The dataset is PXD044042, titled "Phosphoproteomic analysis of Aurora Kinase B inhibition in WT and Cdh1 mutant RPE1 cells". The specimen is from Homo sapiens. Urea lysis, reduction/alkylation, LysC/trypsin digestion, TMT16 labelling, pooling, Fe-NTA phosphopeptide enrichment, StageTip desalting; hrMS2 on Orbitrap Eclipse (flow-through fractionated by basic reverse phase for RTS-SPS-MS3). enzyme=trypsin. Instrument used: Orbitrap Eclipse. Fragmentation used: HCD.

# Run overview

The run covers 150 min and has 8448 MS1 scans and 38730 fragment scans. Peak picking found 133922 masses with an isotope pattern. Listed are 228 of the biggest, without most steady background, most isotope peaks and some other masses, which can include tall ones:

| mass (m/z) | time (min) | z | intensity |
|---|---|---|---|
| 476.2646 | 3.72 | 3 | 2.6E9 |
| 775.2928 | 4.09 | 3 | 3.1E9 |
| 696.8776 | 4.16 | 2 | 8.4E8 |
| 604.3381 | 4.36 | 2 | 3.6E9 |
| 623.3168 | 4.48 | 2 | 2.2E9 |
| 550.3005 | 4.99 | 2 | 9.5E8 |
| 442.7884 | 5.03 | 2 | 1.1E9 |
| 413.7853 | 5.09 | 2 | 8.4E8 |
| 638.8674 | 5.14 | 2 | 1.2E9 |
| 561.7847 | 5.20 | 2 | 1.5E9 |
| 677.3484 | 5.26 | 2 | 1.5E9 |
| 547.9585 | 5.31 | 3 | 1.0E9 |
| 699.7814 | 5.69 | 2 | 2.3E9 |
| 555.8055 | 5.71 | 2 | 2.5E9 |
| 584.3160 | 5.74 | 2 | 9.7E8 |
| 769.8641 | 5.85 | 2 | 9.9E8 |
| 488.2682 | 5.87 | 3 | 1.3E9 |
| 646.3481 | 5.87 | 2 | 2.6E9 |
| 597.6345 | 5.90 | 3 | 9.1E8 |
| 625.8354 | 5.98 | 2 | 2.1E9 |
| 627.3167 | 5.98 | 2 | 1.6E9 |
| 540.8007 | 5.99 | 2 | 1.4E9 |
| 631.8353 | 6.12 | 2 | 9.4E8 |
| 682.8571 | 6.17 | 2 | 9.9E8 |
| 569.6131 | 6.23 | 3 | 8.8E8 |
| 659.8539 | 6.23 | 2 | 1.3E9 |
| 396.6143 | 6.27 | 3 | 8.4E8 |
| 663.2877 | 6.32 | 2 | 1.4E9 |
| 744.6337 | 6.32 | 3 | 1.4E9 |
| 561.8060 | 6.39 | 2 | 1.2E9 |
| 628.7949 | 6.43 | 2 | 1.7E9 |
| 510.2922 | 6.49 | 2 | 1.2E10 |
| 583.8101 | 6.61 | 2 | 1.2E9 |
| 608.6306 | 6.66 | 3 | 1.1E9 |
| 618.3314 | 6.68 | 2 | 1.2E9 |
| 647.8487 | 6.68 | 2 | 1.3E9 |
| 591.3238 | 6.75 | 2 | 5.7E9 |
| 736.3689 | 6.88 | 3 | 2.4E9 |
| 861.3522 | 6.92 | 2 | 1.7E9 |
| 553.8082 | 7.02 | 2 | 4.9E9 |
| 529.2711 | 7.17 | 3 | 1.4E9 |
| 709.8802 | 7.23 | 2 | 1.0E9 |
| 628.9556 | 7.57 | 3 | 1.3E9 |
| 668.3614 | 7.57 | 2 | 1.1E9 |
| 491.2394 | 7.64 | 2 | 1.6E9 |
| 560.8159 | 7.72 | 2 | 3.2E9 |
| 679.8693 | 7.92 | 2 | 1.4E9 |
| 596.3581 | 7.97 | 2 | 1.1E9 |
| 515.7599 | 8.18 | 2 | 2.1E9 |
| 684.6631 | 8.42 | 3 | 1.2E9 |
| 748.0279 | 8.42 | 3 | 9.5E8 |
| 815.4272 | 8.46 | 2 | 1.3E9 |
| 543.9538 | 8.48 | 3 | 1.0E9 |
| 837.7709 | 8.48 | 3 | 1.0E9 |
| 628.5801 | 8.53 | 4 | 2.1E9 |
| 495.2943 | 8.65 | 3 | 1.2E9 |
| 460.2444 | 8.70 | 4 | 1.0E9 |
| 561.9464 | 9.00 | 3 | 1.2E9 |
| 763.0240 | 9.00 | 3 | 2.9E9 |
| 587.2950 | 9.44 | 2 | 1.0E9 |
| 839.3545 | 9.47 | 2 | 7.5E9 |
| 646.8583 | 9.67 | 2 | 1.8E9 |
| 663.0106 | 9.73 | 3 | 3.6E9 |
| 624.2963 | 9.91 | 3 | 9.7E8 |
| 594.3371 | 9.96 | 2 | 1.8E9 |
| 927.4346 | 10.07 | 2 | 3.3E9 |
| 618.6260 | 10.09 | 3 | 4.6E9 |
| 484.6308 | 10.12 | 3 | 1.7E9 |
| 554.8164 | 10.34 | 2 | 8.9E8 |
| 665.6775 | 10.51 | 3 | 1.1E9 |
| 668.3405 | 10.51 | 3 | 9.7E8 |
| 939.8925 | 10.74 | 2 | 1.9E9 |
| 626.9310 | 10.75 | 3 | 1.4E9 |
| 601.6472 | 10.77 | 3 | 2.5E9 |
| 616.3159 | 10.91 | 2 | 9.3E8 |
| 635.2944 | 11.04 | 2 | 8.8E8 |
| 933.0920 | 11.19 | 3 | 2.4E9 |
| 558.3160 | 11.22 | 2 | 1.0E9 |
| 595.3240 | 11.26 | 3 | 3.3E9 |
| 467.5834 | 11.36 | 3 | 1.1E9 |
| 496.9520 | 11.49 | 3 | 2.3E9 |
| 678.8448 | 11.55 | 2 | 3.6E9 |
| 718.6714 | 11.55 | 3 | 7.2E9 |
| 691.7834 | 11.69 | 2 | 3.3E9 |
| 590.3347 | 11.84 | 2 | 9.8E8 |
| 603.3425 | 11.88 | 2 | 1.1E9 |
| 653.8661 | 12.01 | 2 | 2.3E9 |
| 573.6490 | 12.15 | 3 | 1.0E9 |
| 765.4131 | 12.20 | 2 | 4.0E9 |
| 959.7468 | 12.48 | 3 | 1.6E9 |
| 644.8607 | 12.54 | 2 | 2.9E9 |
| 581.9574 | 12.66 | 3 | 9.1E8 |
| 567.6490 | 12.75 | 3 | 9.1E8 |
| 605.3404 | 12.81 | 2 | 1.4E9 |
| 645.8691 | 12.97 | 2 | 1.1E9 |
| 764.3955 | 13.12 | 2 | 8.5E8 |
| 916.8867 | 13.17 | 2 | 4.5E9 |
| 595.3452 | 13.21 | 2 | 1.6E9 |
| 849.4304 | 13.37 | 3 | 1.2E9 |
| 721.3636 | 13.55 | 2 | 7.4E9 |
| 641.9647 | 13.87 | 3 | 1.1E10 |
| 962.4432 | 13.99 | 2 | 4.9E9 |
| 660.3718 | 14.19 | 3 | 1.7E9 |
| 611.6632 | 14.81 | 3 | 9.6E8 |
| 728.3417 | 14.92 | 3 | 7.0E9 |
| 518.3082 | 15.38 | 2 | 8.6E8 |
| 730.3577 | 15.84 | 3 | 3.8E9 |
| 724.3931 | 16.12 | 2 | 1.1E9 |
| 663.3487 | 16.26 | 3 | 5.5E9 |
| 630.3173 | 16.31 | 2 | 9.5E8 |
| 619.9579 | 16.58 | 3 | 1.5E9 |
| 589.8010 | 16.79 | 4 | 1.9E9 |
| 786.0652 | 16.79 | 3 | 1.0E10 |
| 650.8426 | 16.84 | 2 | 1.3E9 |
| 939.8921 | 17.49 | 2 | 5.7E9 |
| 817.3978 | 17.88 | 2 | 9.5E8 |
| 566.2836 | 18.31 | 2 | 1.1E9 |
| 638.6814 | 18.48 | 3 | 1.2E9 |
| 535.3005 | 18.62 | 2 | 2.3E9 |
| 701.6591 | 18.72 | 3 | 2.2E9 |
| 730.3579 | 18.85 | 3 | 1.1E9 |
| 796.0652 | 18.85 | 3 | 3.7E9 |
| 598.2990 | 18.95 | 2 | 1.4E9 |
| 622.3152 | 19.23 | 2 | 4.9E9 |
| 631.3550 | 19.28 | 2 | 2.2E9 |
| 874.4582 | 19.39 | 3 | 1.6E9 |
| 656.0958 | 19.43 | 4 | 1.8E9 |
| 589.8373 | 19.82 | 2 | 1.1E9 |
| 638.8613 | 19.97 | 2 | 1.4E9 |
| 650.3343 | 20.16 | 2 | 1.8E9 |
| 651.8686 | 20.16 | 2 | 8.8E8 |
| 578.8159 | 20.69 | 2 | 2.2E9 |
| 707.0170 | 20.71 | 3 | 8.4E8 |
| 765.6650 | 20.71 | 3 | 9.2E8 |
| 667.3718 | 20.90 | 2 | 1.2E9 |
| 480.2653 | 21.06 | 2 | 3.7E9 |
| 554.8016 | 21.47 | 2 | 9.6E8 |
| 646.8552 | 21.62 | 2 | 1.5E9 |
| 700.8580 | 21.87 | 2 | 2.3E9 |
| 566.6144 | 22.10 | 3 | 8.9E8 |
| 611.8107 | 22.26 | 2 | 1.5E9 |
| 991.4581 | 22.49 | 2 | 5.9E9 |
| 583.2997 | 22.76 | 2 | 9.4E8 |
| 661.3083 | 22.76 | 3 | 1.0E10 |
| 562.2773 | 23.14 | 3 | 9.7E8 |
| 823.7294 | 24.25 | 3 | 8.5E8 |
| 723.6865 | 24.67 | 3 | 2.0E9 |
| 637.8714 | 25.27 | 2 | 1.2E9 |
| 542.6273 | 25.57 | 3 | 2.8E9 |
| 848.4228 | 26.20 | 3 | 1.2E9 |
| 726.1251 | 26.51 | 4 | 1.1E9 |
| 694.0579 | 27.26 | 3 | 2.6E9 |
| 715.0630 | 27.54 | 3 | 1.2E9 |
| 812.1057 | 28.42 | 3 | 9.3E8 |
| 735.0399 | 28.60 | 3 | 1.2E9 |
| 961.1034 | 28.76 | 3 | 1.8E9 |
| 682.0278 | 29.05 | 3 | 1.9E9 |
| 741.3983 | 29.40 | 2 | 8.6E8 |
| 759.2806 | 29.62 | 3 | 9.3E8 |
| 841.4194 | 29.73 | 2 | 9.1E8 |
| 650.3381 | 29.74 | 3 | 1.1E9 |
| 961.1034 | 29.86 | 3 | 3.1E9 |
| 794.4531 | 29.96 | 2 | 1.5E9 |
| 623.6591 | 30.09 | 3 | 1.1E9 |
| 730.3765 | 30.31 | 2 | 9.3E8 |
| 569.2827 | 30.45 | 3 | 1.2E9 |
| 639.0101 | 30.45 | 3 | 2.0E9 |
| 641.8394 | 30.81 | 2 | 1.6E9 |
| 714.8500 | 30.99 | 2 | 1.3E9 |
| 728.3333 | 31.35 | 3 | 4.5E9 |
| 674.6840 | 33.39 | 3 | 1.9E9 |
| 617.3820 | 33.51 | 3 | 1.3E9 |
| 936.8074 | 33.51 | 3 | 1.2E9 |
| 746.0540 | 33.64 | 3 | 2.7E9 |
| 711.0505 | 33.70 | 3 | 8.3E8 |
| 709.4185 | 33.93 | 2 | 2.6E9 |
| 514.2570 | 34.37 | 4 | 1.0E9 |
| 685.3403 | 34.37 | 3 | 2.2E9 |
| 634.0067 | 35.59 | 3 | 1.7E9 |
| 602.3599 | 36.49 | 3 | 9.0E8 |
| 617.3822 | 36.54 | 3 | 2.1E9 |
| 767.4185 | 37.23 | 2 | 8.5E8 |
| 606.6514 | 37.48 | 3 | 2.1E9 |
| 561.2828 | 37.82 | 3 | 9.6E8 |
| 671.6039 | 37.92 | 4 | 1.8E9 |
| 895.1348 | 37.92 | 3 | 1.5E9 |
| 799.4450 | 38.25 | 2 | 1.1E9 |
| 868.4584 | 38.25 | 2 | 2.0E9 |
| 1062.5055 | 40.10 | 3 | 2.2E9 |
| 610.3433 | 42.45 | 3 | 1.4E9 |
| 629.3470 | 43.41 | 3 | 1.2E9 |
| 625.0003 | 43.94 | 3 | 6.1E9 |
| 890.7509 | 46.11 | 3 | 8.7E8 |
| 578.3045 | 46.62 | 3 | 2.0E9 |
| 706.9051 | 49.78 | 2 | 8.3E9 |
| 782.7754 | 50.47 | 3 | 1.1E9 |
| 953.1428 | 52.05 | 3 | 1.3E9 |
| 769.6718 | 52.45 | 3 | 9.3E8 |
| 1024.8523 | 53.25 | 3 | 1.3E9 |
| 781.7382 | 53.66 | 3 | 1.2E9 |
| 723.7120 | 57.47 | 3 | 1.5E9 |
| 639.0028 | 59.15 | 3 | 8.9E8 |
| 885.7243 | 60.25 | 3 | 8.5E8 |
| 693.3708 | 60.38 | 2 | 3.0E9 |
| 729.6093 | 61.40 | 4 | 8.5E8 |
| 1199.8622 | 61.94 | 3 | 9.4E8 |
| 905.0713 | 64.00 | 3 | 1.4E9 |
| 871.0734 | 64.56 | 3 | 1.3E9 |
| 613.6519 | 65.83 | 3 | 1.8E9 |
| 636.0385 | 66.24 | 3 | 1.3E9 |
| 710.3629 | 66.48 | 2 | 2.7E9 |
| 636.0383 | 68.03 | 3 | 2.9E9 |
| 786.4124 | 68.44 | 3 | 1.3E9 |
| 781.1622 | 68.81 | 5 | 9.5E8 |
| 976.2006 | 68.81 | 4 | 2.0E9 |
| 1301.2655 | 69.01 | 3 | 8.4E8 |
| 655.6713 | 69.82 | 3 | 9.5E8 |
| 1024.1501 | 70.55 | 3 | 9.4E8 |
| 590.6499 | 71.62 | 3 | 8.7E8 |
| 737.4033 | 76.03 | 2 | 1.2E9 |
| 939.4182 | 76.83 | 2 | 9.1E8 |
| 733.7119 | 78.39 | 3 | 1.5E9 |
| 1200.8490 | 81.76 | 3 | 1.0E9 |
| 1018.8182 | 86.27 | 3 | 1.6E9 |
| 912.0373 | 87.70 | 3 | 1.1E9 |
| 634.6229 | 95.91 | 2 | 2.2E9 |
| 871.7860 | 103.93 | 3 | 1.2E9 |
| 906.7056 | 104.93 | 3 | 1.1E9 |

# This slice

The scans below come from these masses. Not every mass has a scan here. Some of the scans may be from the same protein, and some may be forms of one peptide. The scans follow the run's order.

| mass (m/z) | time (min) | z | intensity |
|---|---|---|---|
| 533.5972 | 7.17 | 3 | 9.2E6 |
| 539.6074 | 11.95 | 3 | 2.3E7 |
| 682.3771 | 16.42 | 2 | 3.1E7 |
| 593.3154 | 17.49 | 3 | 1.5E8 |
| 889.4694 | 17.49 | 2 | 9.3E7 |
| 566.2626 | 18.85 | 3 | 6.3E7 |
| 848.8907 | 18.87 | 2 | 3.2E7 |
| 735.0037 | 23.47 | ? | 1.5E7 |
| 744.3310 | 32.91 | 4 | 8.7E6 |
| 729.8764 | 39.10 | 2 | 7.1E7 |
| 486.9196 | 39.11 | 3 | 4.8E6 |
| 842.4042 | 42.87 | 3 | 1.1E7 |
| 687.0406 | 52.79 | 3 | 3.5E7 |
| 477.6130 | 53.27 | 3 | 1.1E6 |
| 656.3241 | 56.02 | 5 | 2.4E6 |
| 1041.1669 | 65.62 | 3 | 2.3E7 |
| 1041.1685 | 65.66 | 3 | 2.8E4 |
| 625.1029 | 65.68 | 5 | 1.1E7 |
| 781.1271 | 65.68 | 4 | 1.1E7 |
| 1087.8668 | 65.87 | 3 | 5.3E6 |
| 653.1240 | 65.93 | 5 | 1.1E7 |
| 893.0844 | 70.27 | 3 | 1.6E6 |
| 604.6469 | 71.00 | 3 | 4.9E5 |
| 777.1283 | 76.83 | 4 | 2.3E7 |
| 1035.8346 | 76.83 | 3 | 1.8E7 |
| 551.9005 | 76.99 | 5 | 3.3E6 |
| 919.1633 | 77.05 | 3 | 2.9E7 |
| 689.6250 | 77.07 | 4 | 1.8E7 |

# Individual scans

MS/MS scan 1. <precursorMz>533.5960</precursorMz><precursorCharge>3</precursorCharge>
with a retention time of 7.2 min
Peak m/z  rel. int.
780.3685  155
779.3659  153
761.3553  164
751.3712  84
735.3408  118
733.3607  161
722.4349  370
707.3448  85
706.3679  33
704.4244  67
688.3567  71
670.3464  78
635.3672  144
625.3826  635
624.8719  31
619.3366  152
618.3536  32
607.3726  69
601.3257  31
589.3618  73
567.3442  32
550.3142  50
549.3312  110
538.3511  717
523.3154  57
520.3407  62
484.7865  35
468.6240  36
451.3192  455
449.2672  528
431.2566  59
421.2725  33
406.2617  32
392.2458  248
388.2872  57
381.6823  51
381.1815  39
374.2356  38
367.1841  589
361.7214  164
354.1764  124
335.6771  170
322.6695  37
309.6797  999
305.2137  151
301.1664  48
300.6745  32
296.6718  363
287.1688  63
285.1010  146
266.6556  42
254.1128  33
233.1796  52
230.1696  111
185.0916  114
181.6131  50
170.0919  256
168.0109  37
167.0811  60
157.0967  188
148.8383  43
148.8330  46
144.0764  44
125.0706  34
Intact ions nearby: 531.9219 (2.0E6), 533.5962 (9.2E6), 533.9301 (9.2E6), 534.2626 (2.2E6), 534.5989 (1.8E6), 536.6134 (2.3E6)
Putative peptide: [TMTpro]-SGTS[Phospho]C[Carbamidomethyl]PSSK[TMTpro] (0.95)
Peak assignments:
157.10	PS-CO internal
167.08	PS-H2O internal
185.09	PS internal
305.21	cleaved tag
361.72	y(4)^2+
392.25	b(1)
421.27	a(2)
431.26	b(2)-H2O
449.27	b(2)
451.32	y(1)
520.34	y(2)-H2O
538.35	y(2)
550.31	b(3)
607.37	y(3)-H2O
619.34	b(4)-H3PO4
625.38	y(3)
704.42	y(4)-H2O
722.43	y(4)
779.37	b(5)-H3PO4
780.37	b(5)-H3PO4 13C

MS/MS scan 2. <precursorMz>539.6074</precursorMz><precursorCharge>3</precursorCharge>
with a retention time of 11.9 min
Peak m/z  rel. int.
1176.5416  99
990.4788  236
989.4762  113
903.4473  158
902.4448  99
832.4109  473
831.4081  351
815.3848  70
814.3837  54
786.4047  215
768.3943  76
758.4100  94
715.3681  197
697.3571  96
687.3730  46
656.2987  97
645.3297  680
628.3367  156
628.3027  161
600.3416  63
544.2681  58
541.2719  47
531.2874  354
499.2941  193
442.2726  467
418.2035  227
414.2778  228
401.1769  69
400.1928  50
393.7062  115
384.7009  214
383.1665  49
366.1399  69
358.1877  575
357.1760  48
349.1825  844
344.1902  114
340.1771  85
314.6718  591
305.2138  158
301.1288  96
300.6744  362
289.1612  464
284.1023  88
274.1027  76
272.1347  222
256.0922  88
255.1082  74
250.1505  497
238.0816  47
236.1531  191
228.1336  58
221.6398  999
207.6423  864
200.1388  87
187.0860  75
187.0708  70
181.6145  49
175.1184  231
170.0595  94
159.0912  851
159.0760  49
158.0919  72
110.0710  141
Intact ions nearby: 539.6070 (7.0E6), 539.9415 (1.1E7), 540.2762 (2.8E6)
Putative peptide: [TMTpro]-HGESAWNLENR (0.99)
Peak assignments:
110.07	H immonium
158.09	y(1)-NH3
159.08	SA internal
159.09	W immonium
175.12	y(1)
187.07	GE internal
200.14	NL-CO internal
221.64	b(1)^2+
228.13	NL internal
250.15	b(2)^2+
256.09	GES-H2O internal
272.13	y(2)-NH3
274.10	GES internal
289.16	y(2)
301.13	WN internal
305.21	cleaved tag
314.67	b(3)^2+
349.18	b(4)-H2O^2+
357.18	NLE internal
358.19	b(4)^2+
384.70	b(5)-H2O^2+
393.71	b(5)^2+
400.19	y(3)-H2O
401.18	y(3)-NH3
414.28	a(1)
418.20	y(3)
442.27	b(1)
499.29	b(2)
531.29	y(4)
600.34	a(3)
628.30	y(5)-NH3
628.34	b(3)
645.33	y(5)
687.37	a(4)
697.36	b(4)-H2O
715.37	b(4)
758.41	a(5)
768.39	b(5)-H2O
786.40	b(5)
814.38	y(6)-NH3
831.41	y(6)
902.44	y(7)
989.48	y(8)

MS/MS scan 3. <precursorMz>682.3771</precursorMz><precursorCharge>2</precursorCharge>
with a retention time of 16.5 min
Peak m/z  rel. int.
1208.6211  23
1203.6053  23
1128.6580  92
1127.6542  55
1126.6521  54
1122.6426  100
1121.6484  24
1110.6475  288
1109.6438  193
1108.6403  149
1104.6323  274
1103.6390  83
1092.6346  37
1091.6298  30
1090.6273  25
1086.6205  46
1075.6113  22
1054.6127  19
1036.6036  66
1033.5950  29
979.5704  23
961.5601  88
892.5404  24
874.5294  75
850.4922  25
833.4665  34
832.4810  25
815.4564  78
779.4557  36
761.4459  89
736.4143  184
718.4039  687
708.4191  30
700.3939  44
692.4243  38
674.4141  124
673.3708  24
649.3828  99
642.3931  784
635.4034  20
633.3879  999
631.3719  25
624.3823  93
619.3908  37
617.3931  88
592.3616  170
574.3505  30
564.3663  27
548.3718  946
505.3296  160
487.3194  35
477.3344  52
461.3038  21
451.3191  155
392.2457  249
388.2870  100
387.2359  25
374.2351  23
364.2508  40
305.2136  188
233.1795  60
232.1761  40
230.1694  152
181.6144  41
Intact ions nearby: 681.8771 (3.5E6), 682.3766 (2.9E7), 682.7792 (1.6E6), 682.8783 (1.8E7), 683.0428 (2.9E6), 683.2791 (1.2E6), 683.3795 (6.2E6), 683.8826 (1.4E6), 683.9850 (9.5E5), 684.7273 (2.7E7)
Putative peptide: [TMTpro]-SLSGS[Phospho]PK[TMTpro] (0.99)
Peak assignments:
305.21	cleaved tag
364.25	a(1)
392.25	b(1)
451.32	y(1)
477.33	a(2)
487.32	b(2)-H2O
505.33	b(2)
548.37	y(2)
564.37	a(3)
574.35	b(3)-H2O
592.36	b(3)
617.39	y(3)-H3PO4
631.37	b(4)-H2O
633.39	parent-H3PO4^2+
649.38	b(4)
673.37	parent-H2O^2+
674.41	y(4)-H3PO4
718.40	b(5)-H3PO4
761.45	y(5)-H3PO4
815.46	b(6)-H3PO4
874.53	y(6)-H3PO4

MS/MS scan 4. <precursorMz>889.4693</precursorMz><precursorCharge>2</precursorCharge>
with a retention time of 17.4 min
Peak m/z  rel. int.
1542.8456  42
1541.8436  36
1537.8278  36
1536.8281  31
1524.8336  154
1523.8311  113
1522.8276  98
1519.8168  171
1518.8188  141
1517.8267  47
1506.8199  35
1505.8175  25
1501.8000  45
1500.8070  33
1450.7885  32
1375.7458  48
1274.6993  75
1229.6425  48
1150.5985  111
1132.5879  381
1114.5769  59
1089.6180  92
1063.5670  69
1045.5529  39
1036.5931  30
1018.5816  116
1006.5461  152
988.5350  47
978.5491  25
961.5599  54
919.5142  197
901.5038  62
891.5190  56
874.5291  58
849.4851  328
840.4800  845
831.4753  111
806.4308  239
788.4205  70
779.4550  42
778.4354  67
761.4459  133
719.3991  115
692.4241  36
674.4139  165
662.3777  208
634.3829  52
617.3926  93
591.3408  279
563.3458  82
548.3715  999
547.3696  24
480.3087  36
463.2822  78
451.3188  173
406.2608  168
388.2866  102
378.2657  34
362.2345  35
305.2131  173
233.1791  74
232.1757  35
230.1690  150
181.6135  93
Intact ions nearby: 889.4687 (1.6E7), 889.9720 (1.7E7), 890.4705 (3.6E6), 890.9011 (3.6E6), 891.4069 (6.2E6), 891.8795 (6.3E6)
Compared with scan 3, this peptide measures about 414.18 Da heavier. Recurring here: that scan's y(1) and y(2). Shifted by that mass: scan 3's b(1) to 806.43 (b(6) here), b(2) to 919.51 (b(7) here), b(3) to 1006.55 (b(8) here), b(4) to 1063.57 (b(9) here).
Putative peptide: [TMTpro]-TGQAGSLSGS[Phospho]PK[TMTpro] (0.99)
Peak assignments:
305.21	cleaved tag
378.27	a(1)
406.26	b(1)
451.32	y(1)
463.28	b(2)
548.37	y(2)
563.35	a(3)
591.34	b(3)
617.39	y(3)-H3PO4
634.38	a(4)
662.38	b(4)
674.41	y(4)-H3PO4
719.40	b(5)
761.45	y(5)-H3PO4
778.44	a(6)
788.42	b(6)-H2O
806.43	b(6)
840.48	parent-H3PO4^2+
874.53	y(6)-H3PO4
891.52	a(7)
901.50	b(7)-H2O
919.51	b(7)
961.56	y(7)-H3PO4
978.55	a(8)
988.54	b(8)-H2O
1006.55	b(8)
1018.58	y(8)-H3PO4
1045.55	b(9)-H2O
1063.57	b(9)
1089.62	y(9)-H3PO4
1132.59	b(10)-H3PO4
1229.64	b(11)-H3PO4
1274.70	y(11)-H3PO4

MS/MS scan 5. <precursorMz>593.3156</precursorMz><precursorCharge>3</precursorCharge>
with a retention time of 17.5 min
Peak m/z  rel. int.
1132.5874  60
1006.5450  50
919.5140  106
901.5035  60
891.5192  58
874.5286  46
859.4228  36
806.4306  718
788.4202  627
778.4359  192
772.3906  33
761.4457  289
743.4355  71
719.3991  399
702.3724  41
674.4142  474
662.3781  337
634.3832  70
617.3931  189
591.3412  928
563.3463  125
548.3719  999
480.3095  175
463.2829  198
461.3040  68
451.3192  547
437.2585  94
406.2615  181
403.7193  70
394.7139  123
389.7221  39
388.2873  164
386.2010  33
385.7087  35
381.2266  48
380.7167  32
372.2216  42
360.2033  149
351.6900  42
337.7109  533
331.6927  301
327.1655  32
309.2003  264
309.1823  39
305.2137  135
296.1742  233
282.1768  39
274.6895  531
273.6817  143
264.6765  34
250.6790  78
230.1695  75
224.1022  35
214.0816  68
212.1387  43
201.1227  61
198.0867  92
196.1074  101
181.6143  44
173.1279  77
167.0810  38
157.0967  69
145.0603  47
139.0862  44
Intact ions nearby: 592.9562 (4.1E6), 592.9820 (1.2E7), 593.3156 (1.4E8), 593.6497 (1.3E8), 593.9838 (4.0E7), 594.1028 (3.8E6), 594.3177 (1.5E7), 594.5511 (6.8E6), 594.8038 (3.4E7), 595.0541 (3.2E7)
Same neutral mass as scan 4, in a different charge state and at about the same time. The peaks in common include that scan's b(3), b(4), b(5), b(6), b(7), b(8), y(1) and y(2).
Putative peptide: [TMTpro]-TGQAGSLSGS[Phospho]PK[TMTpro] (0.99)
Peak assignments:
145.06	GS internal
173.13	SL-CO internal
201.12	SL internal
274.69	y(2)^2+
305.21	cleaved tag
309.20	y(3)-H3PO4^2+
337.71	y(4)-H3PO4^2+
381.23	y(5)-H3PO4^2+
406.26	b(1)
451.32	y(1)
463.28	b(2)
548.37	y(2)
563.35	a(3)
591.34	b(3)
617.39	y(3)-H3PO4
634.38	a(4)
662.38	b(4)
674.41	y(4)-H3PO4
702.37	b(5)-NH3
719.40	b(5)
761.45	y(5)-H3PO4
772.39	y(4)
778.44	a(6)
788.42	b(6)-H2O
806.43	b(6)
859.42	y(5)
874.53	y(6)-H3PO4
891.52	a(7)
901.50	b(7)-H2O
919.51	b(7)
1006.55	b(8)
1132.59	b(10)-H3PO4

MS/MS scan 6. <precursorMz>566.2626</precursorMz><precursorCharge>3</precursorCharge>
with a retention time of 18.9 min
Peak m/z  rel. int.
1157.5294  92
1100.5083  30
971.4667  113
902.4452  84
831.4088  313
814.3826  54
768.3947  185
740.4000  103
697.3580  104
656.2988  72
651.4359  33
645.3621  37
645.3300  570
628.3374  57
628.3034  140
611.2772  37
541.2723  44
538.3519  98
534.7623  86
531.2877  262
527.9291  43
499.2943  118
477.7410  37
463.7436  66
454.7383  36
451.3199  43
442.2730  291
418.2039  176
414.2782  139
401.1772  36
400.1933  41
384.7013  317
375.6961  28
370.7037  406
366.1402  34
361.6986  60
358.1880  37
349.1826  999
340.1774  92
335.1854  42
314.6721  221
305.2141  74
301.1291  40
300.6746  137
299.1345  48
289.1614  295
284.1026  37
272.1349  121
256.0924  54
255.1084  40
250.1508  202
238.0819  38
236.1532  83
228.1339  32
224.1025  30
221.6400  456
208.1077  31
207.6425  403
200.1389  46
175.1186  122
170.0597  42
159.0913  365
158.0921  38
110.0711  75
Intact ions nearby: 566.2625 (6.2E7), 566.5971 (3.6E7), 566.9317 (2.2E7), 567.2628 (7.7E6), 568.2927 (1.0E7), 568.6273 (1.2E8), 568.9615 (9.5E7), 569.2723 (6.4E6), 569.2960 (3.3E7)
Compared with scan 2, the neutral mass is about 79.97 Da heavier. Shared peaks include that scan's b(3)^2+, y(1), y(2), y(3), y(4), y(5), y(6) and y(7).
Putative peptide: [TMTpro]-HGES[Phospho]AWNLENR (0.99)
Peak assignments:
110.07	H immonium
158.09	y(1)-NH3
159.09	W immonium
175.12	y(1)
200.14	NL-CO internal
221.64	b(1)^2+
228.13	NL internal
250.15	b(2)^2+
272.13	y(2)-NH3
289.16	y(2)
301.13	WN internal
305.21	cleaved tag
314.67	b(3)^2+
349.18	b(4)-H3PO4^2+
384.70	b(5)-H3PO4^2+
400.19	y(3)-H2O
401.18	y(3)-NH3
414.28	a(1)
418.20	y(3)
442.27	b(1)
477.74	b(6)-H3PO4^2+
499.29	b(2)
531.29	y(4)
534.76	b(7)-H3PO4^2+
628.30	y(5)-NH3
628.34	b(3)
645.33	y(5)
697.36	b(4)-H3PO4
768.39	b(5)-H3PO4
814.38	y(6)-NH3
831.41	y(6)
902.45	y(7)
971.47	y(8)-H3PO4
1100.51	y(9)-H3PO4
1157.53	y(10)-H3PO4

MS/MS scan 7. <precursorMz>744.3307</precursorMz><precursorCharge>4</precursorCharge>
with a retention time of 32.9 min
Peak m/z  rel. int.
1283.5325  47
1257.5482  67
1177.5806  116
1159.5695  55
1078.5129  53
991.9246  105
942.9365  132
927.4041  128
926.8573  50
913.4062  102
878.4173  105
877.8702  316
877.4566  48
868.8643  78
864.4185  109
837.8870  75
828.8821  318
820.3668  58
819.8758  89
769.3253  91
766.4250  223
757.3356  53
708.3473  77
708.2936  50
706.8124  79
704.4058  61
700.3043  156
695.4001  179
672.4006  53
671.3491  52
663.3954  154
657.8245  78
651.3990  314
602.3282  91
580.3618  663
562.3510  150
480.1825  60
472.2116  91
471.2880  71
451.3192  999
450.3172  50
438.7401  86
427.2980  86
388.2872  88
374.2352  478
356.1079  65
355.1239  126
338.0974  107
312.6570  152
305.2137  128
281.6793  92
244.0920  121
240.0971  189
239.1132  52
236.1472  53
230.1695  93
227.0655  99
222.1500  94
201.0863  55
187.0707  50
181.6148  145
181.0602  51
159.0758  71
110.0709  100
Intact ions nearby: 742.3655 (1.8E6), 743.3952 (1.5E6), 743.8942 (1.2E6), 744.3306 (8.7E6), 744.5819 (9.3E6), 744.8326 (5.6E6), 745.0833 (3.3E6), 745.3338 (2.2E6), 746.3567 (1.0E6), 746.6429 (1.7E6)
Putative peptide: [TMTpro]-S[Phospho]PMSTNSSVHTGS[Phospho]DVEQDAEK[TMTpro] (0.95)
Peak assignments:
110.07	H immonium
159.08	TG internal
187.07	DA internal
201.09	AE internal
239.11	HT internal
244.09	QD internal
281.68	y(2)-H2O^2+
305.21	cleaved tag
438.74	y(5)-H2O^2+
451.32	y(1)
471.29	b(2)-H3PO4
472.21	b(1)
562.35	y(2)-H2O
580.36	y(2)
602.33	b(3)-H3PO4
651.40	y(3)
657.82	b(10)-H3PO4^2+
700.30	b(3)
706.81	b(10)^2+
708.35	b(11)-H3PO4^2+
757.34	b(11)^2+
766.43	y(4)
769.33	b(4)-H2O
877.46	y(5)-NH3
877.87	b(14)-H3PO4^2+
926.86	b(14)^2+
927.40	b(15)-H3PO4^2+
991.92	b(16)-H3PO4^2+
1078.51	b(8)-H3PO4
1177.58	b(9)-H3PO4
1257.55	b(9)-H2O

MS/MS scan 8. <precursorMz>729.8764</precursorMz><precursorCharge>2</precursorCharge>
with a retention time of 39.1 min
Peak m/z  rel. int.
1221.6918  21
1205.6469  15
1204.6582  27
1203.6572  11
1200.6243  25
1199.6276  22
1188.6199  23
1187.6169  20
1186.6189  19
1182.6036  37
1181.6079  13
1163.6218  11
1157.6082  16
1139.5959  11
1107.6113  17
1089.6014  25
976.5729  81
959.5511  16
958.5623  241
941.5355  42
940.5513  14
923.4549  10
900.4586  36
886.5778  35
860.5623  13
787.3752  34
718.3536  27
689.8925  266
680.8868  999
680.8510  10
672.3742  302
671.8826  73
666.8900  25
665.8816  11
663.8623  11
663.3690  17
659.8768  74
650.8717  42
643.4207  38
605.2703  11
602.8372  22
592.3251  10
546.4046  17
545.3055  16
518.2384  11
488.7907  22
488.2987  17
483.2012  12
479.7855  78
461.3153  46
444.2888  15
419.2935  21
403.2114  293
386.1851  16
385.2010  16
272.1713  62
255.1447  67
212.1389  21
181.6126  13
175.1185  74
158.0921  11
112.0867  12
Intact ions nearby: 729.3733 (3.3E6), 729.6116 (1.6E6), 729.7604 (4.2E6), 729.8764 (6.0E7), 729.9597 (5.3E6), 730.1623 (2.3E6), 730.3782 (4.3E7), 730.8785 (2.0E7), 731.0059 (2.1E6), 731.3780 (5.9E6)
Putative peptide: [TMTpro]-RIS[Phospho]LSDMPR (0.99)
Peak assignments:
112.09	R-NH3 immonium
158.09	y(1)-NH3
175.12	y(1)
255.14	y(2)-NH3
272.17	y(2)
385.20	y(3)-H2O
386.19	y(3)-NH3
403.21	y(3)
461.32	b(1)
479.79	b(6)-H3PO4^2+
518.24	y(4)
545.31	b(7)-H3PO4^2+
546.40	a(2)
605.27	y(5)
643.42	b(3)-H3PO4
680.89	parent-H3PO4^2+
718.35	y(6)
787.38	y(7)-H3PO4
900.46	y(8)-H3PO4
958.56	b(6)-H3PO4
1089.60	b(7)-H3PO4

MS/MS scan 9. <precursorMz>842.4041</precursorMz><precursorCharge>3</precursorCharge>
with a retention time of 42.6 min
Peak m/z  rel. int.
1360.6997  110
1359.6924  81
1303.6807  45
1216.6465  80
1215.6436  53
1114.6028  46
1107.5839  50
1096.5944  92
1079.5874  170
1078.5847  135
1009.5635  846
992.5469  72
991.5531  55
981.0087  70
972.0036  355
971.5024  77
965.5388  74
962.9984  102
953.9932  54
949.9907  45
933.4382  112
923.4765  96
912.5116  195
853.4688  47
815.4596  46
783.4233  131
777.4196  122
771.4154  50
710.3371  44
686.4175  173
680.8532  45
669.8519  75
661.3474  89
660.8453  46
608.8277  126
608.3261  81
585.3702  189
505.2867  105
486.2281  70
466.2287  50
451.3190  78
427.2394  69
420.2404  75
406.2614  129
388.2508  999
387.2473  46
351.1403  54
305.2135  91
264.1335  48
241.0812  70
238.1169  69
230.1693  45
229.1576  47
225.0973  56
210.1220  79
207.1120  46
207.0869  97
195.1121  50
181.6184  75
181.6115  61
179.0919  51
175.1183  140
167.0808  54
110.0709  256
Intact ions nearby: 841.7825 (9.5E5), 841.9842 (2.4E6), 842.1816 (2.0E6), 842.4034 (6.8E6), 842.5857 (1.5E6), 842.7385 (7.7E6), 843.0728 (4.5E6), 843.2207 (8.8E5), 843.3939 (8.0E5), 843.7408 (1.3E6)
Putative peptide: [TMTpro]-T[Phospho]PPSTTVGSHS[Phospho]PPETPVLTR (0.60); else [TMTpro]-TPPS[Phospho]TTVGSHS[Phospho]PPETPVLTR (0.15); else [TMTpro]-TPPSTT[Phospho]VGSHS[Phospho]PPETPVLTR (0.10); else [TMTpro]-TPPST[Phospho]TVGSHS[Phospho]PPETPVLTR (0.10)
Peak assignments, taking the likeliest candidate:
110.07	H immonium
175.12	y(1)
305.21	cleaved tag
486.23	b(1)
505.29	y(9)^2+
585.37	y(5)
608.33	y(11)-H3PO4^2+
686.42	y(6)
815.46	y(7)
912.51	y(8)
971.50	y(19)-H3PO4^2+
991.55	y(9)-H2O
992.55	y(9)-NH3
1009.56	y(9)
1078.58	y(10)-H3PO4
1079.59	y(10)-H3PO4 13C
1114.60	b(9)-H3PO4
1215.64	y(11)-H3PO4
1216.65	y(11)-H3PO4 13C
1359.69	y(13)-H3PO4
1360.70	y(13)-H3PO4 13C

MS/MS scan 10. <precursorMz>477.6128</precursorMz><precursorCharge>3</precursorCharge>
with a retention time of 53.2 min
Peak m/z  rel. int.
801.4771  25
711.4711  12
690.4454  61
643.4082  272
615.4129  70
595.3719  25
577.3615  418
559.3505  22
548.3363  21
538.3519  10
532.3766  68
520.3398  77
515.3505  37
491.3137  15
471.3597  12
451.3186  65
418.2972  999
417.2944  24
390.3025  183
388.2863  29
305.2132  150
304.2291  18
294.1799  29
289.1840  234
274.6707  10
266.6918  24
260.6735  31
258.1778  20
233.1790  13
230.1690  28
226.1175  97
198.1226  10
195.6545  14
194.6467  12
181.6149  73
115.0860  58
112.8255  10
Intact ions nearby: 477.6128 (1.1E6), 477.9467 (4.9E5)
Putative peptide: [TMTpro]-LPQIGS[Phospho]K[TMTpro] (0.95)
Peak assignments:
198.12	PQ-CO internal
226.12	PQ internal
260.67	y(2)-H3PO4^2+
289.18	y(3)-H3PO4^2+
305.21	cleaved tag
390.30	a(1)
418.30	b(1)
451.32	y(1)
515.35	b(2)
520.34	y(2)-H3PO4
577.36	y(3)-H3PO4
615.41	a(3)
643.41	b(3)
690.45	y(4)-H3PO4

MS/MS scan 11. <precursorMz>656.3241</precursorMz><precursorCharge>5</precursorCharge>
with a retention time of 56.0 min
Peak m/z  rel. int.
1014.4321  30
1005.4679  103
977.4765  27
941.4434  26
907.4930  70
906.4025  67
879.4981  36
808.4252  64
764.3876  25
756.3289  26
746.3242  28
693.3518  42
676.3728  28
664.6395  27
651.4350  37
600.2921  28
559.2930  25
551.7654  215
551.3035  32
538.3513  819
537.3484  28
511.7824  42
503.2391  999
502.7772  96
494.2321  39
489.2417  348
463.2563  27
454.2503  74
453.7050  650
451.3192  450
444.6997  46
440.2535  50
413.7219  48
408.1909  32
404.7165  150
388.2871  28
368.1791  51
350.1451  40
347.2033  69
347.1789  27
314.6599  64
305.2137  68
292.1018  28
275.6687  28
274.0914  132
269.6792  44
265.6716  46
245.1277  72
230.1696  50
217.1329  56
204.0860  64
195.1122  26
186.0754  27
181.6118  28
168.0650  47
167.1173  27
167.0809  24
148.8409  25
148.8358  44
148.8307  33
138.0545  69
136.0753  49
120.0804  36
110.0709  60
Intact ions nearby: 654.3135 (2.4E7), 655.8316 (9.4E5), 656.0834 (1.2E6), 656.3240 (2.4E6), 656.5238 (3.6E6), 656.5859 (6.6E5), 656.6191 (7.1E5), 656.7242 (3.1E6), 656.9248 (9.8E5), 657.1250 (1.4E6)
Putative peptide: [TMTpro]-RS[Phospho]YDVPPPPM[Oxidation]EPDHPFYSNISK[TMTpro] (0.90)
Peak assignments:
110.07	H immonium
120.08	F immonium
136.08	Y immonium
167.12	PP-CO internal
195.11	PP internal
217.13	PF-CO internal
245.13	PF internal
265.67	b(2)-H3PO4^2+
269.68	y(2)^2+
305.21	cleaved tag
314.66	b(2)^2+
347.20	b(3)-H3PO4^2+
350.15	PDH internal
404.72	b(4)-H3PO4^2+
408.19	PFY internal
444.70	b(4)-H2O^2+
451.32	y(1)
453.71	b(4)^2+
454.25	b(5)-H3PO4^2+
494.23	b(5)-H2O^2+
502.78	b(6)-H3PO4^2+
503.24	b(5)^2+
538.35	y(2)
551.30	b(7)-H3PO4^2+
551.77	b(6)^2+
600.29	b(7)^2+
651.44	y(3)
808.43	b(4)-H3PO4
906.40	b(4)
907.49	b(5)-H3PO4
977.48	a(5)
1005.47	b(5)

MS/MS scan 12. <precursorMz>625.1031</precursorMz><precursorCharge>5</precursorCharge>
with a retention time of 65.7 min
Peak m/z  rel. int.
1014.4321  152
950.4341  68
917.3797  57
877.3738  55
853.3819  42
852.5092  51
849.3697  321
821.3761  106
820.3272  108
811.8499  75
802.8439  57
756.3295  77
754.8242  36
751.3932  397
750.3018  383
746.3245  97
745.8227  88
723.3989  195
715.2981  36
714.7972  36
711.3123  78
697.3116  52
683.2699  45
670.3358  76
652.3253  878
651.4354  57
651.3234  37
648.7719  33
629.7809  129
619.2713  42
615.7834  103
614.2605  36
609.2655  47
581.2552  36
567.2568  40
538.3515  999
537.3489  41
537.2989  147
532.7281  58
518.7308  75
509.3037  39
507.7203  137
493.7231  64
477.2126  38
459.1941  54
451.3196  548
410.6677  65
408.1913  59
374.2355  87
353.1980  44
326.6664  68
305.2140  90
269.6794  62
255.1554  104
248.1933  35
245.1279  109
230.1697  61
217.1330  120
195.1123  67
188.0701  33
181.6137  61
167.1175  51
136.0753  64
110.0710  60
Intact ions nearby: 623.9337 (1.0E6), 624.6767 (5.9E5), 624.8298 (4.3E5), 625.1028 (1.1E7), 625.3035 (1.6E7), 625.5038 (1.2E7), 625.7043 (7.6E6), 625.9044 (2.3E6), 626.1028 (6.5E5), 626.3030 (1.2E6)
Against scan 11, the neutral mass is about 156.11 Da lighter. Shared peaks include scan 11's y(1), y(2), y(2)^2+ and y(3). Shifted by that mass: scan 11's b(4) to 750.30 (b(3) here), b(5) to 849.37 (b(4) here).
Putative peptide: [TMTpro]-S[Phospho]YDVPPPPM[Oxidation]EPDHPFYSNISK[TMTpro] (0.90)
Peak assignments:
110.07	H immonium
136.08	Y immonium
167.12	PP-CO internal
195.11	PP internal
217.13	PF-CO internal
245.13	PF internal
269.68	y(2)^2+
305.21	cleaved tag
374.24	y(4)-H2O^2+
408.19	PFY internal
451.32	y(1)
537.30	b(2)-H3PO4
538.35	y(2)
609.27	PFYSN internal
651.44	y(3)
652.33	b(3)-H3PO4
683.27	PPM[Oxidation]EPD internal
750.30	b(3)
751.39	b(4)-H3PO4
821.38	a(4)
849.37	b(4)
852.51	y(5)

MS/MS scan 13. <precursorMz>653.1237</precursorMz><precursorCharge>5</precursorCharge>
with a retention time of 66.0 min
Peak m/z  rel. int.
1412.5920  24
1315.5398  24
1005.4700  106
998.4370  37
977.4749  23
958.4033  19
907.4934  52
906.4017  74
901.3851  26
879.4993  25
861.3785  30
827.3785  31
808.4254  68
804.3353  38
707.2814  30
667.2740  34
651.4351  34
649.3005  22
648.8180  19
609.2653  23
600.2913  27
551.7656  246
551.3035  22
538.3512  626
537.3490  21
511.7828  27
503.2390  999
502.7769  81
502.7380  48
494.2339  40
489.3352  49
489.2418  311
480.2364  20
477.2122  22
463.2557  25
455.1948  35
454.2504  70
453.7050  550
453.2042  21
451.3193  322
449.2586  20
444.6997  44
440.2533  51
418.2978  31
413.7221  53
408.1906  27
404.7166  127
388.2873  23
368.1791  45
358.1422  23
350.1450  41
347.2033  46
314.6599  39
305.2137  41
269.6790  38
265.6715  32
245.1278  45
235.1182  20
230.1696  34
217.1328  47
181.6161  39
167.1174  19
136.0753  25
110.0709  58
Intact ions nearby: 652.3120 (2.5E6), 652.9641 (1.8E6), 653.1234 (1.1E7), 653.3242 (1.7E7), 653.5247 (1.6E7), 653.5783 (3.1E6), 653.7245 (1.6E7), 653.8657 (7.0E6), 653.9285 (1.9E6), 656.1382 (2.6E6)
Against scan 11, this peptide measures about 16.00 Da lighter. Recurring here: that scan's b(5), b(5)^2+, b(6)^2+, b(7)^2+, y(1), y(2), y(2)^2+ and y(3).
Putative peptide: [TMTpro]-RS[Phospho]YDVPPPPMEPDHPFYSNISK[TMTpro] (0.99)
Peak assignments:
110.07	H immonium
136.08	Y immonium
217.13	PF-CO internal
235.12	HP internal
245.13	PF internal
265.67	b(2)-H3PO4^2+
269.68	y(2)^2+
305.21	cleaved tag
314.66	b(2)^2+
347.20	b(3)-H3PO4^2+
350.15	PDH internal
358.14	PME internal
404.72	b(4)-H3PO4^2+
408.19	PFY internal
444.70	b(4)-H2O^2+
451.32	y(1)
453.71	b(4)^2+
454.25	b(5)-H3PO4^2+
455.19	PPME internal
494.23	b(5)-H2O^2+
502.78	b(6)-H3PO4^2+
503.24	b(5)^2+
538.35	y(2)
551.30	b(7)-H3PO4^2+
551.77	b(6)^2+
600.29	b(7)^2+
609.27	PFYSN internal
648.82	b(8)^2+
649.30	PPPPME internal
651.44	y(3)
667.27	PPMEPD internal
707.28	PMEPDH internal
808.43	b(4)-H3PO4
827.38	b(11)^2+
906.40	b(4)
907.49	b(5)-H3PO4
977.47	a(5)
1005.47	b(5)

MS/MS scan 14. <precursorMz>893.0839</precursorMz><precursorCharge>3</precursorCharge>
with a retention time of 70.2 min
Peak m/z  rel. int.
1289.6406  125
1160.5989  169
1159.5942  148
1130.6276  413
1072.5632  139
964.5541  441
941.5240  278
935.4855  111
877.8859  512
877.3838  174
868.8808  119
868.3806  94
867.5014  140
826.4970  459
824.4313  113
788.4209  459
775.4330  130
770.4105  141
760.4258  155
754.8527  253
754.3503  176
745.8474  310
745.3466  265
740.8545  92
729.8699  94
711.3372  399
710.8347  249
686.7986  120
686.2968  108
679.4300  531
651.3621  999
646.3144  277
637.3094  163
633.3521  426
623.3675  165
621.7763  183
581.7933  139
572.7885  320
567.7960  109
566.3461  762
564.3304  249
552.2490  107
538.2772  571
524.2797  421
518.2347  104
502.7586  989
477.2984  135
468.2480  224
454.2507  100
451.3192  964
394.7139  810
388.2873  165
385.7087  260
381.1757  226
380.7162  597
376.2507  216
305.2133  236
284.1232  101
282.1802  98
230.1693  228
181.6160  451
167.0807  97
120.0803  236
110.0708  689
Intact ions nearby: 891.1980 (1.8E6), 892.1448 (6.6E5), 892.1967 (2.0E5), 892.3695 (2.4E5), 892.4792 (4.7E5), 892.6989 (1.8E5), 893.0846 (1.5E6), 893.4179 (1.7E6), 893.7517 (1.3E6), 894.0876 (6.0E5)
Putative peptide: [TMTpro]-ATSSHFS[Phospho]ASEESMDFLDK[TMTpro] (0.99)
Peak assignments:
110.07	H immonium
120.08	F immonium
305.21	cleaved tag
376.25	b(1)
385.71	b(5)-H2O^2+
394.71	b(5)^2+
451.32	y(1)
468.25	b(6)^2+
477.30	b(2)
502.76	b(7)-H3PO4^2+
538.28	b(8)-H3PO4^2+
564.33	b(3)
566.35	y(2)
581.79	b(9)-H3PO4^2+
621.78	b(9)-H2O^2+
623.37	a(4)
633.35	b(4)-H2O
646.31	b(10)-H3PO4^2+
651.36	b(4)
679.43	y(3)
686.30	b(10)-H2O^2+
686.80	b(10)-H2O^2+ 13C
710.83	b(11)-H3PO4^2+
711.34	b(11)-H3PO4^2+ 13C
754.35	b(12)-H3PO4^2+
754.85	b(12)-H3PO4^2+ 13C
760.43	a(5)
770.41	b(5)-H2O
788.42	b(5)
826.50	y(4)
877.38	b(14)-H3PO4^2+
935.49	b(6)
941.52	y(5)
1072.56	y(6)
1159.59	y(7)
1160.60	y(7) 13C

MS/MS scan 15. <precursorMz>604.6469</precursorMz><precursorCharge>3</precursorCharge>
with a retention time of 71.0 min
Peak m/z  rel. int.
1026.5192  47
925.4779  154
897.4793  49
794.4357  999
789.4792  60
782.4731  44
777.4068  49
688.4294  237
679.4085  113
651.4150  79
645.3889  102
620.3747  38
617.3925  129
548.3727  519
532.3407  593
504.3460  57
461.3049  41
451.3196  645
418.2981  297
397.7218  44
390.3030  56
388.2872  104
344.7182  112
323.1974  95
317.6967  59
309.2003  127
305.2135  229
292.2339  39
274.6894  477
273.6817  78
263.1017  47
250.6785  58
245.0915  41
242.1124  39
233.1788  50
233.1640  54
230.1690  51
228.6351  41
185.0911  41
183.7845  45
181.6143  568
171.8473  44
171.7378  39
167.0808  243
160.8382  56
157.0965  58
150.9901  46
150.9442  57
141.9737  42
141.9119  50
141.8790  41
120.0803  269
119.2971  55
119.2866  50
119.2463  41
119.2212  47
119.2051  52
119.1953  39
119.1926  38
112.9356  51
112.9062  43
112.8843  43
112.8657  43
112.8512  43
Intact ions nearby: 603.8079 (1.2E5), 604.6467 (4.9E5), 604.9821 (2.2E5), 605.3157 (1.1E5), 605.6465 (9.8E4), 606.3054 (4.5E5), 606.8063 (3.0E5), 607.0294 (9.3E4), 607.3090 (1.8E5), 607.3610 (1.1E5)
Putative peptide: [TMTpro]-LNFDMTAS[Phospho]PK[TMTpro] (0.99)
Peak assignments:
120.08	F immonium
263.10	FD internal
274.69	y(2)^2+
305.21	cleaved tag
309.20	y(3)-H3PO4^2+
344.72	y(4)-H3PO4^2+
390.30	a(1)
418.30	b(1)
451.32	y(1)
504.35	a(2)
532.34	b(2)
548.37	y(2)
617.39	y(3)-H3PO4
651.42	a(3)
679.41	b(3)
688.43	y(4)-H3PO4
777.41	b(4)-NH3
789.48	y(5)-H3PO4
794.44	b(4)
897.48	a(5)
925.48	b(5)
1026.52	b(6)

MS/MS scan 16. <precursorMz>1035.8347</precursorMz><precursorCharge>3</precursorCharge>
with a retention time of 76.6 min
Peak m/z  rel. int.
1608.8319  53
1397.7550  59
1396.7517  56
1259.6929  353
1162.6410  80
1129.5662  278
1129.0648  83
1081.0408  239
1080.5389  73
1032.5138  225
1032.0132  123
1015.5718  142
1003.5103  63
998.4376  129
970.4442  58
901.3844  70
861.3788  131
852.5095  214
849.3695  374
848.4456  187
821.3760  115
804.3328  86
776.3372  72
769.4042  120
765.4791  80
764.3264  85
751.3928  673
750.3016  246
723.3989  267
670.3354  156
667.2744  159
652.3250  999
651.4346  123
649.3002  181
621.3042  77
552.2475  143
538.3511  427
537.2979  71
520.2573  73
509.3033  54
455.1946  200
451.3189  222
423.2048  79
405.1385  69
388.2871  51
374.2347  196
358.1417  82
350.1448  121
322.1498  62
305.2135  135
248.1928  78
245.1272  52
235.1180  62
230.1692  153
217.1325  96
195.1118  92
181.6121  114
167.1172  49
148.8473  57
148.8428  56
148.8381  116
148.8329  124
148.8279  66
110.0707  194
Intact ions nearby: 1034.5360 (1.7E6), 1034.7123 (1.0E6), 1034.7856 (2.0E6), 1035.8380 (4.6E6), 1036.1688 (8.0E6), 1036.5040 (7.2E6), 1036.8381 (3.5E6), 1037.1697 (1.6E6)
Against scan 12, this peptide measures about 16.00 Da lighter. Recurring here: that scan's b(3), b(4), y(1), y(2), y(3) and y(5).
Putative peptide: [TMTpro]-S[Phospho]YDVPPPPMEPDHPFYSNISK[TMTpro] (0.99)
Peak assignments:
110.07	H immonium
167.12	PP-CO internal
195.11	PP internal
217.13	PF-CO internal
235.12	HP internal
245.13	PF internal
305.21	cleaved tag
350.14	PDH internal
358.14	PME internal
374.23	y(4)-H2O^2+
423.20	PPPM internal
451.32	y(1)
455.19	PPME internal
520.26	PPPPM internal
537.30	b(2)-H3PO4
538.35	y(2)
552.25	PPPME internal
649.30	PPPPME internal
651.43	y(3)
652.33	b(3)-H3PO4
667.27	PPMEPD internal
750.30	b(3)
751.39	b(4)-H3PO4
765.48	y(4)
821.38	a(4)
848.45	b(5)-H3PO4
849.37	b(4)
852.51	y(5)
1015.57	y(6)
1032.01	y(15)^2+
1032.51	y(15)^2+ 13C
1080.54	y(16)^2+
1129.06	y(17)^2+
1162.64	y(7)
1259.69	y(8)
1396.75	y(9)
1397.76	y(9) 13C
1608.83	y(11)

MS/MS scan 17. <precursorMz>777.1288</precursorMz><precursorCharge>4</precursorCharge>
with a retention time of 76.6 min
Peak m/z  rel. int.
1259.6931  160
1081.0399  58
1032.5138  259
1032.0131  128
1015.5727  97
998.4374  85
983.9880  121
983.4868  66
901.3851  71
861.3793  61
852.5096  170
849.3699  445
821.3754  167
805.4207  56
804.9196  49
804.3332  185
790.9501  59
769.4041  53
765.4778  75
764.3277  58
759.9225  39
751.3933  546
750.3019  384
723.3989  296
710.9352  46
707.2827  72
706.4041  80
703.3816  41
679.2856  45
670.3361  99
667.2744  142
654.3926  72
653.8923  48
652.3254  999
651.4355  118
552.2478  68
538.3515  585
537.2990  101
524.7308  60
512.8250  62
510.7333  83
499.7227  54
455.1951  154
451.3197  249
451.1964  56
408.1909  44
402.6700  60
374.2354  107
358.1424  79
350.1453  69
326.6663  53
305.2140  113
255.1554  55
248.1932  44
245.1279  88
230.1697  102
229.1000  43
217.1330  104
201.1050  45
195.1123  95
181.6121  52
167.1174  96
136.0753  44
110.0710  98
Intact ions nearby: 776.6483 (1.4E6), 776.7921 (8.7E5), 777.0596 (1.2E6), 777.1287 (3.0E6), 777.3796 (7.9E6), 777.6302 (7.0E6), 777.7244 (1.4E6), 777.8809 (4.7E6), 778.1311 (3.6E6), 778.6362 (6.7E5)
Same neutral mass as scan 16, at another charge and at about the same time. Recurring here: that scan's y(1), y(2), y(3), y(4), y(5), y(6), y(8) and y(15)^2+.
Putative peptide: [TMTpro]-S[Phospho]YDVPPPPMEPDHPFYSNISK[TMTpro] (0.99)
Peak assignments:
110.07	H immonium
136.08	Y immonium
167.12	PP-CO internal
195.11	PP internal
201.11	PM-CO internal
217.13	PF-CO internal
229.10	PM internal
245.13	PF internal
305.21	cleaved tag
350.15	PDH internal
358.14	PME internal
374.24	y(4)-H2O^2+
408.19	PFY internal
451.32	y(1)
455.20	PPME internal
537.30	b(2)-H3PO4
538.35	y(2)
552.25	PPPME internal
651.44	y(3)
652.33	b(3)-H3PO4
667.27	PPMEPD internal
707.28	PMEPDH internal
750.30	b(3)
751.39	b(4)-H3PO4
765.48	y(4)
804.92	y(11)^2+
805.42	y(11)^2+ 13C
821.38	a(4)
849.37	b(4)
852.51	y(5)
983.49	y(14)^2+
983.99	y(14)^2+ 13C
1015.57	y(6)
1032.01	y(15)^2+
1032.51	y(15)^2+ 13C
1259.69	y(8)

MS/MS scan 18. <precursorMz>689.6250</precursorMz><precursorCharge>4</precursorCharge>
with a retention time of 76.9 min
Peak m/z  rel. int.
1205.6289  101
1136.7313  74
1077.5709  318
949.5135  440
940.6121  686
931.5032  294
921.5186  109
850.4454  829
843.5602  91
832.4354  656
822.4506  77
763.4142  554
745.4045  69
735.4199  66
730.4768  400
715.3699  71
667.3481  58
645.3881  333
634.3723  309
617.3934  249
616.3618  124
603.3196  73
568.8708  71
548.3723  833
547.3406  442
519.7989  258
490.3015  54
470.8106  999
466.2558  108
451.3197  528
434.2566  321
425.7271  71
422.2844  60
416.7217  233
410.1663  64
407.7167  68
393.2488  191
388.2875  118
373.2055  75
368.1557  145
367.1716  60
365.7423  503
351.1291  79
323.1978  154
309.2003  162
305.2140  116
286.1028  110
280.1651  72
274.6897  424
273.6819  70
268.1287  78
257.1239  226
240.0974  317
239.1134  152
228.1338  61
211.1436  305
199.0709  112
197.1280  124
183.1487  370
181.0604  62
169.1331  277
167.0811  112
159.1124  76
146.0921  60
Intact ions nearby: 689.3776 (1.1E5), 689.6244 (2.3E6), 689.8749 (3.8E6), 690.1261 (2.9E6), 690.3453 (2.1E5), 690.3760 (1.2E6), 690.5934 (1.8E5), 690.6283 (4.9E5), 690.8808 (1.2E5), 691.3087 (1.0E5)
Putative peptide: [TMTpro]-ELSESVQQQSTPVPLIS[Phospho]PK[TMTpro] (0.99)
Peak assignments:
169.13	PV-CO internal
183.15	PL-CO internal
197.13	PV internal
211.14	PL internal
228.13	VQ internal
257.12	QQ internal
274.69	y(2)^2+
305.21	cleaved tag
309.20	y(3)-H3PO4^2+
365.74	y(4)-H3PO4^2+
422.28	y(5)-H3PO4^2+
434.26	b(1)
451.32	y(1)
470.81	y(6)-H3PO4^2+
519.80	y(6)^2+
547.34	b(2)
548.37	y(2)
568.87	y(8)-H3PO4^2+
616.36	b(3)-H2O
617.39	y(3)-H3PO4
634.37	b(3)
715.37	y(3)
730.48	y(4)-H3PO4
735.42	a(4)
745.40	b(4)-H2O
763.41	b(4)
822.45	a(5)
832.44	b(5)-H2O
843.56	y(5)-H3PO4
850.45	b(5)
921.52	a(6)
931.50	b(6)-H2O
940.61	y(6)-H3PO4
949.51	b(6)
1077.57	b(7)
1136.73	y(8)-H3PO4
1205.63	b(8)

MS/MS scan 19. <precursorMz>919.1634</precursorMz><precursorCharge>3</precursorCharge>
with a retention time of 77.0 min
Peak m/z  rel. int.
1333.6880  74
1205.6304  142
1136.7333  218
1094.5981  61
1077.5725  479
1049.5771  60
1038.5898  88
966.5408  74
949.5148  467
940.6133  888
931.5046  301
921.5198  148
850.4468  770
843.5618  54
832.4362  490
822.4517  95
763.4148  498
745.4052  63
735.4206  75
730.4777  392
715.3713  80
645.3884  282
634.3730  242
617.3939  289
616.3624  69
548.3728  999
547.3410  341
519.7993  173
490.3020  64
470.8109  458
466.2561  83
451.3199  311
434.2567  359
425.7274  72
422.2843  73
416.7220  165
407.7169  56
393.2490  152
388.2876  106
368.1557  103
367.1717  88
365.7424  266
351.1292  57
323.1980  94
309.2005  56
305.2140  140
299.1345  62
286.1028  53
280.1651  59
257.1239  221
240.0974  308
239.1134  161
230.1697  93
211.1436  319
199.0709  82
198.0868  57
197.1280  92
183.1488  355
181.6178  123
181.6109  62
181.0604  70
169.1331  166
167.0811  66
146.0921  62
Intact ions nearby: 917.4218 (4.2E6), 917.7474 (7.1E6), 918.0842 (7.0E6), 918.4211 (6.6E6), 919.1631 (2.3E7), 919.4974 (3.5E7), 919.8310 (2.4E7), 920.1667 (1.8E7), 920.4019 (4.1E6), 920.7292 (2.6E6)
The same neutral mass as scan 18, at another charge and at about the same time. Recurring here: scan 18's b(5), b(6), b(7), b(8), y(1), y(2), y(3) and y(6)^2+.
Putative peptide: [TMTpro]-ELSESVQQQSTPVPLIS[Phospho]PK[TMTpro] (0.99)
Peak assignments:
169.13	PV-CO internal
183.15	PL-CO internal
197.13	PV internal
211.14	PL internal
257.12	QQ internal
305.21	cleaved tag
309.20	y(3)-H3PO4^2+
365.74	y(4)-H3PO4^2+
422.28	y(5)-H3PO4^2+
434.26	b(1)
451.32	y(1)
470.81	y(6)-H3PO4^2+
519.80	y(6)^2+
547.34	b(2)
548.37	y(2)
616.36	b(3)-H2O
617.39	y(3)-H3PO4
634.37	b(3)
715.37	y(3)
730.48	y(4)-H3PO4
735.42	a(4)
745.41	b(4)-H2O
763.41	b(4)
822.45	a(5)
832.44	b(5)-H2O
843.56	y(5)-H3PO4
850.45	b(5)
921.52	a(6)
931.50	b(6)-H2O
940.61	y(6)-H3PO4
949.51	b(6)
1038.59	y(6)
1049.58	a(7)
1077.57	b(7)
1136.73	y(8)-H3PO4
1205.63	b(8)
1333.69	b(9)

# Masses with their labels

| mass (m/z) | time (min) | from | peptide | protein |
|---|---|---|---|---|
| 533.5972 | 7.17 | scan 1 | [TMTpro]-SGTS[Phospho]C[Carbamidomethyl]PSSK[TMTpro] | USP32 (or a close relative) |
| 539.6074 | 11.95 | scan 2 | [TMTpro]-HGESAWNLENR | PGAM1 |
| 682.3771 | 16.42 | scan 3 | [TMTpro]-SLSGS[Phospho]PK[TMTpro] | ZMYND8 (or a close relative) |
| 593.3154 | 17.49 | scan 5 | [TMTpro]-TGQAGSLSGS[Phospho]PK[TMTpro] | ZMYND8 |
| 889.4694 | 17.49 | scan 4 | [TMTpro]-TGQAGSLSGS[Phospho]PK[TMTpro] | ZMYND8 |
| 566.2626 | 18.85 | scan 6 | [TMTpro]-HGES[Phospho]AWNLENR | PGAM1 |
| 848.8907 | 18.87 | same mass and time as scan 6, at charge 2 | [TMTpro]-HGES[Phospho]AWNLENR | PGAM1 |
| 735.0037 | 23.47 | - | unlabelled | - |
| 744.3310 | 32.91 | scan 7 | [TMTpro]-S[Phospho]PMSTNSSVHTGS[Phospho]DVEQDAEK[TMTpro] | ZMYND8 |
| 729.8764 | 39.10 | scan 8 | [TMTpro]-RIS[Phospho]LSDMPR | ZMYND8 |
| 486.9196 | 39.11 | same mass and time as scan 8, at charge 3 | [TMTpro]-RIS[Phospho]LSDMPR | ZMYND8 |
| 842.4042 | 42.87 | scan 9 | [TMTpro]-T[Phospho]PPSTTVGSHS[Phospho]PPETPVLTR (site uncertain) | ZMYND8 |
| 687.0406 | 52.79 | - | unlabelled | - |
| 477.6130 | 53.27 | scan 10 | [TMTpro]-LPQIGS[Phospho]K[TMTpro] | USP32 (or a close relative) |
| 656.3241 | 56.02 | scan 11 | [TMTpro]-RS[Phospho]YDVPPPPM[Oxidation]EPDHPFYSNISK[TMTpro] | PGAM1 (or a close relative) |
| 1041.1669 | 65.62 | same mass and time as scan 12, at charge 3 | [TMTpro]-S[Phospho]YDVPPPPM[Oxidation]EPDHPFYSNISK[TMTpro] | PGAM1 (or a close relative) |
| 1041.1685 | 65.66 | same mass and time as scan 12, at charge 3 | [TMTpro]-S[Phospho]YDVPPPPM[Oxidation]EPDHPFYSNISK[TMTpro] | PGAM1 (or a close relative) |
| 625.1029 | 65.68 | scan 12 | [TMTpro]-S[Phospho]YDVPPPPM[Oxidation]EPDHPFYSNISK[TMTpro] | PGAM1 (or a close relative) |
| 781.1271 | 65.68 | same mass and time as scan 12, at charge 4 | [TMTpro]-S[Phospho]YDVPPPPM[Oxidation]EPDHPFYSNISK[TMTpro] | PGAM1 (or a close relative) |
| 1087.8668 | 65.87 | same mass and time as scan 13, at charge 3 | [TMTpro]-RS[Phospho]YDVPPPPMEPDHPFYSNISK[TMTpro] | PGAM1 (or a close relative) |
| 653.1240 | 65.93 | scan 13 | [TMTpro]-RS[Phospho]YDVPPPPMEPDHPFYSNISK[TMTpro] | PGAM1 (or a close relative) |
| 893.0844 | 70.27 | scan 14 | [TMTpro]-ATSSHFS[Phospho]ASEESMDFLDK[TMTpro] | ZMYND8 |
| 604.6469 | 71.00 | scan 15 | [TMTpro]-LNFDMTAS[Phospho]PK[TMTpro] | ZMYND8 |
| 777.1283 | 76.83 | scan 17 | [TMTpro]-S[Phospho]YDVPPPPMEPDHPFYSNISK[TMTpro] | PGAM1 (or a close relative) |
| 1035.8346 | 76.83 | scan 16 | [TMTpro]-S[Phospho]YDVPPPPMEPDHPFYSNISK[TMTpro] | PGAM1 (or a close relative) |
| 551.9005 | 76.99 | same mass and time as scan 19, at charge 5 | [TMTpro]-ELSESVQQQSTPVPLIS[Phospho]PK[TMTpro] | ZMYND8 |
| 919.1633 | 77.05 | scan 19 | [TMTpro]-ELSESVQQQSTPVPLIS[Phospho]PK[TMTpro] | ZMYND8 |
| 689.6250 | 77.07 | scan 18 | [TMTpro]-ELSESVQQQSTPVPLIS[Phospho]PK[TMTpro] | ZMYND8 |

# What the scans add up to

- Scans 1 and 10: 2 peptides of Ubiquitin carboxyl-terminal hydrolase 32 (USP32, Q8NFA0). These scans cover residues 1383-1391 and 1411-1417 of its 1604 residues. Each could also come from a close relative.
- Scans 2, 6, 11, 12, 13, 16 and 17: 3 peptides of Phosphoglycerate mutase 1 (PGAM1, P18669). These scans cover residues 11-21 and 117-138 of its 254 residues. 2 of the peptides could also come from a close relative.
- Scans 3, 4, 5, 7, 8, 9, 14, 15, 18 and 19: 8 peptides of MYND-type zinc finger-containing chromatin reader ZMYND8 (ZMYND8, Q9ULU4). These scans cover residues 399-408, 423-452, 454-471, 481-492, 531-549 and 746-765 of its 1186 residues. 1 of the peptides could also come from a close relative.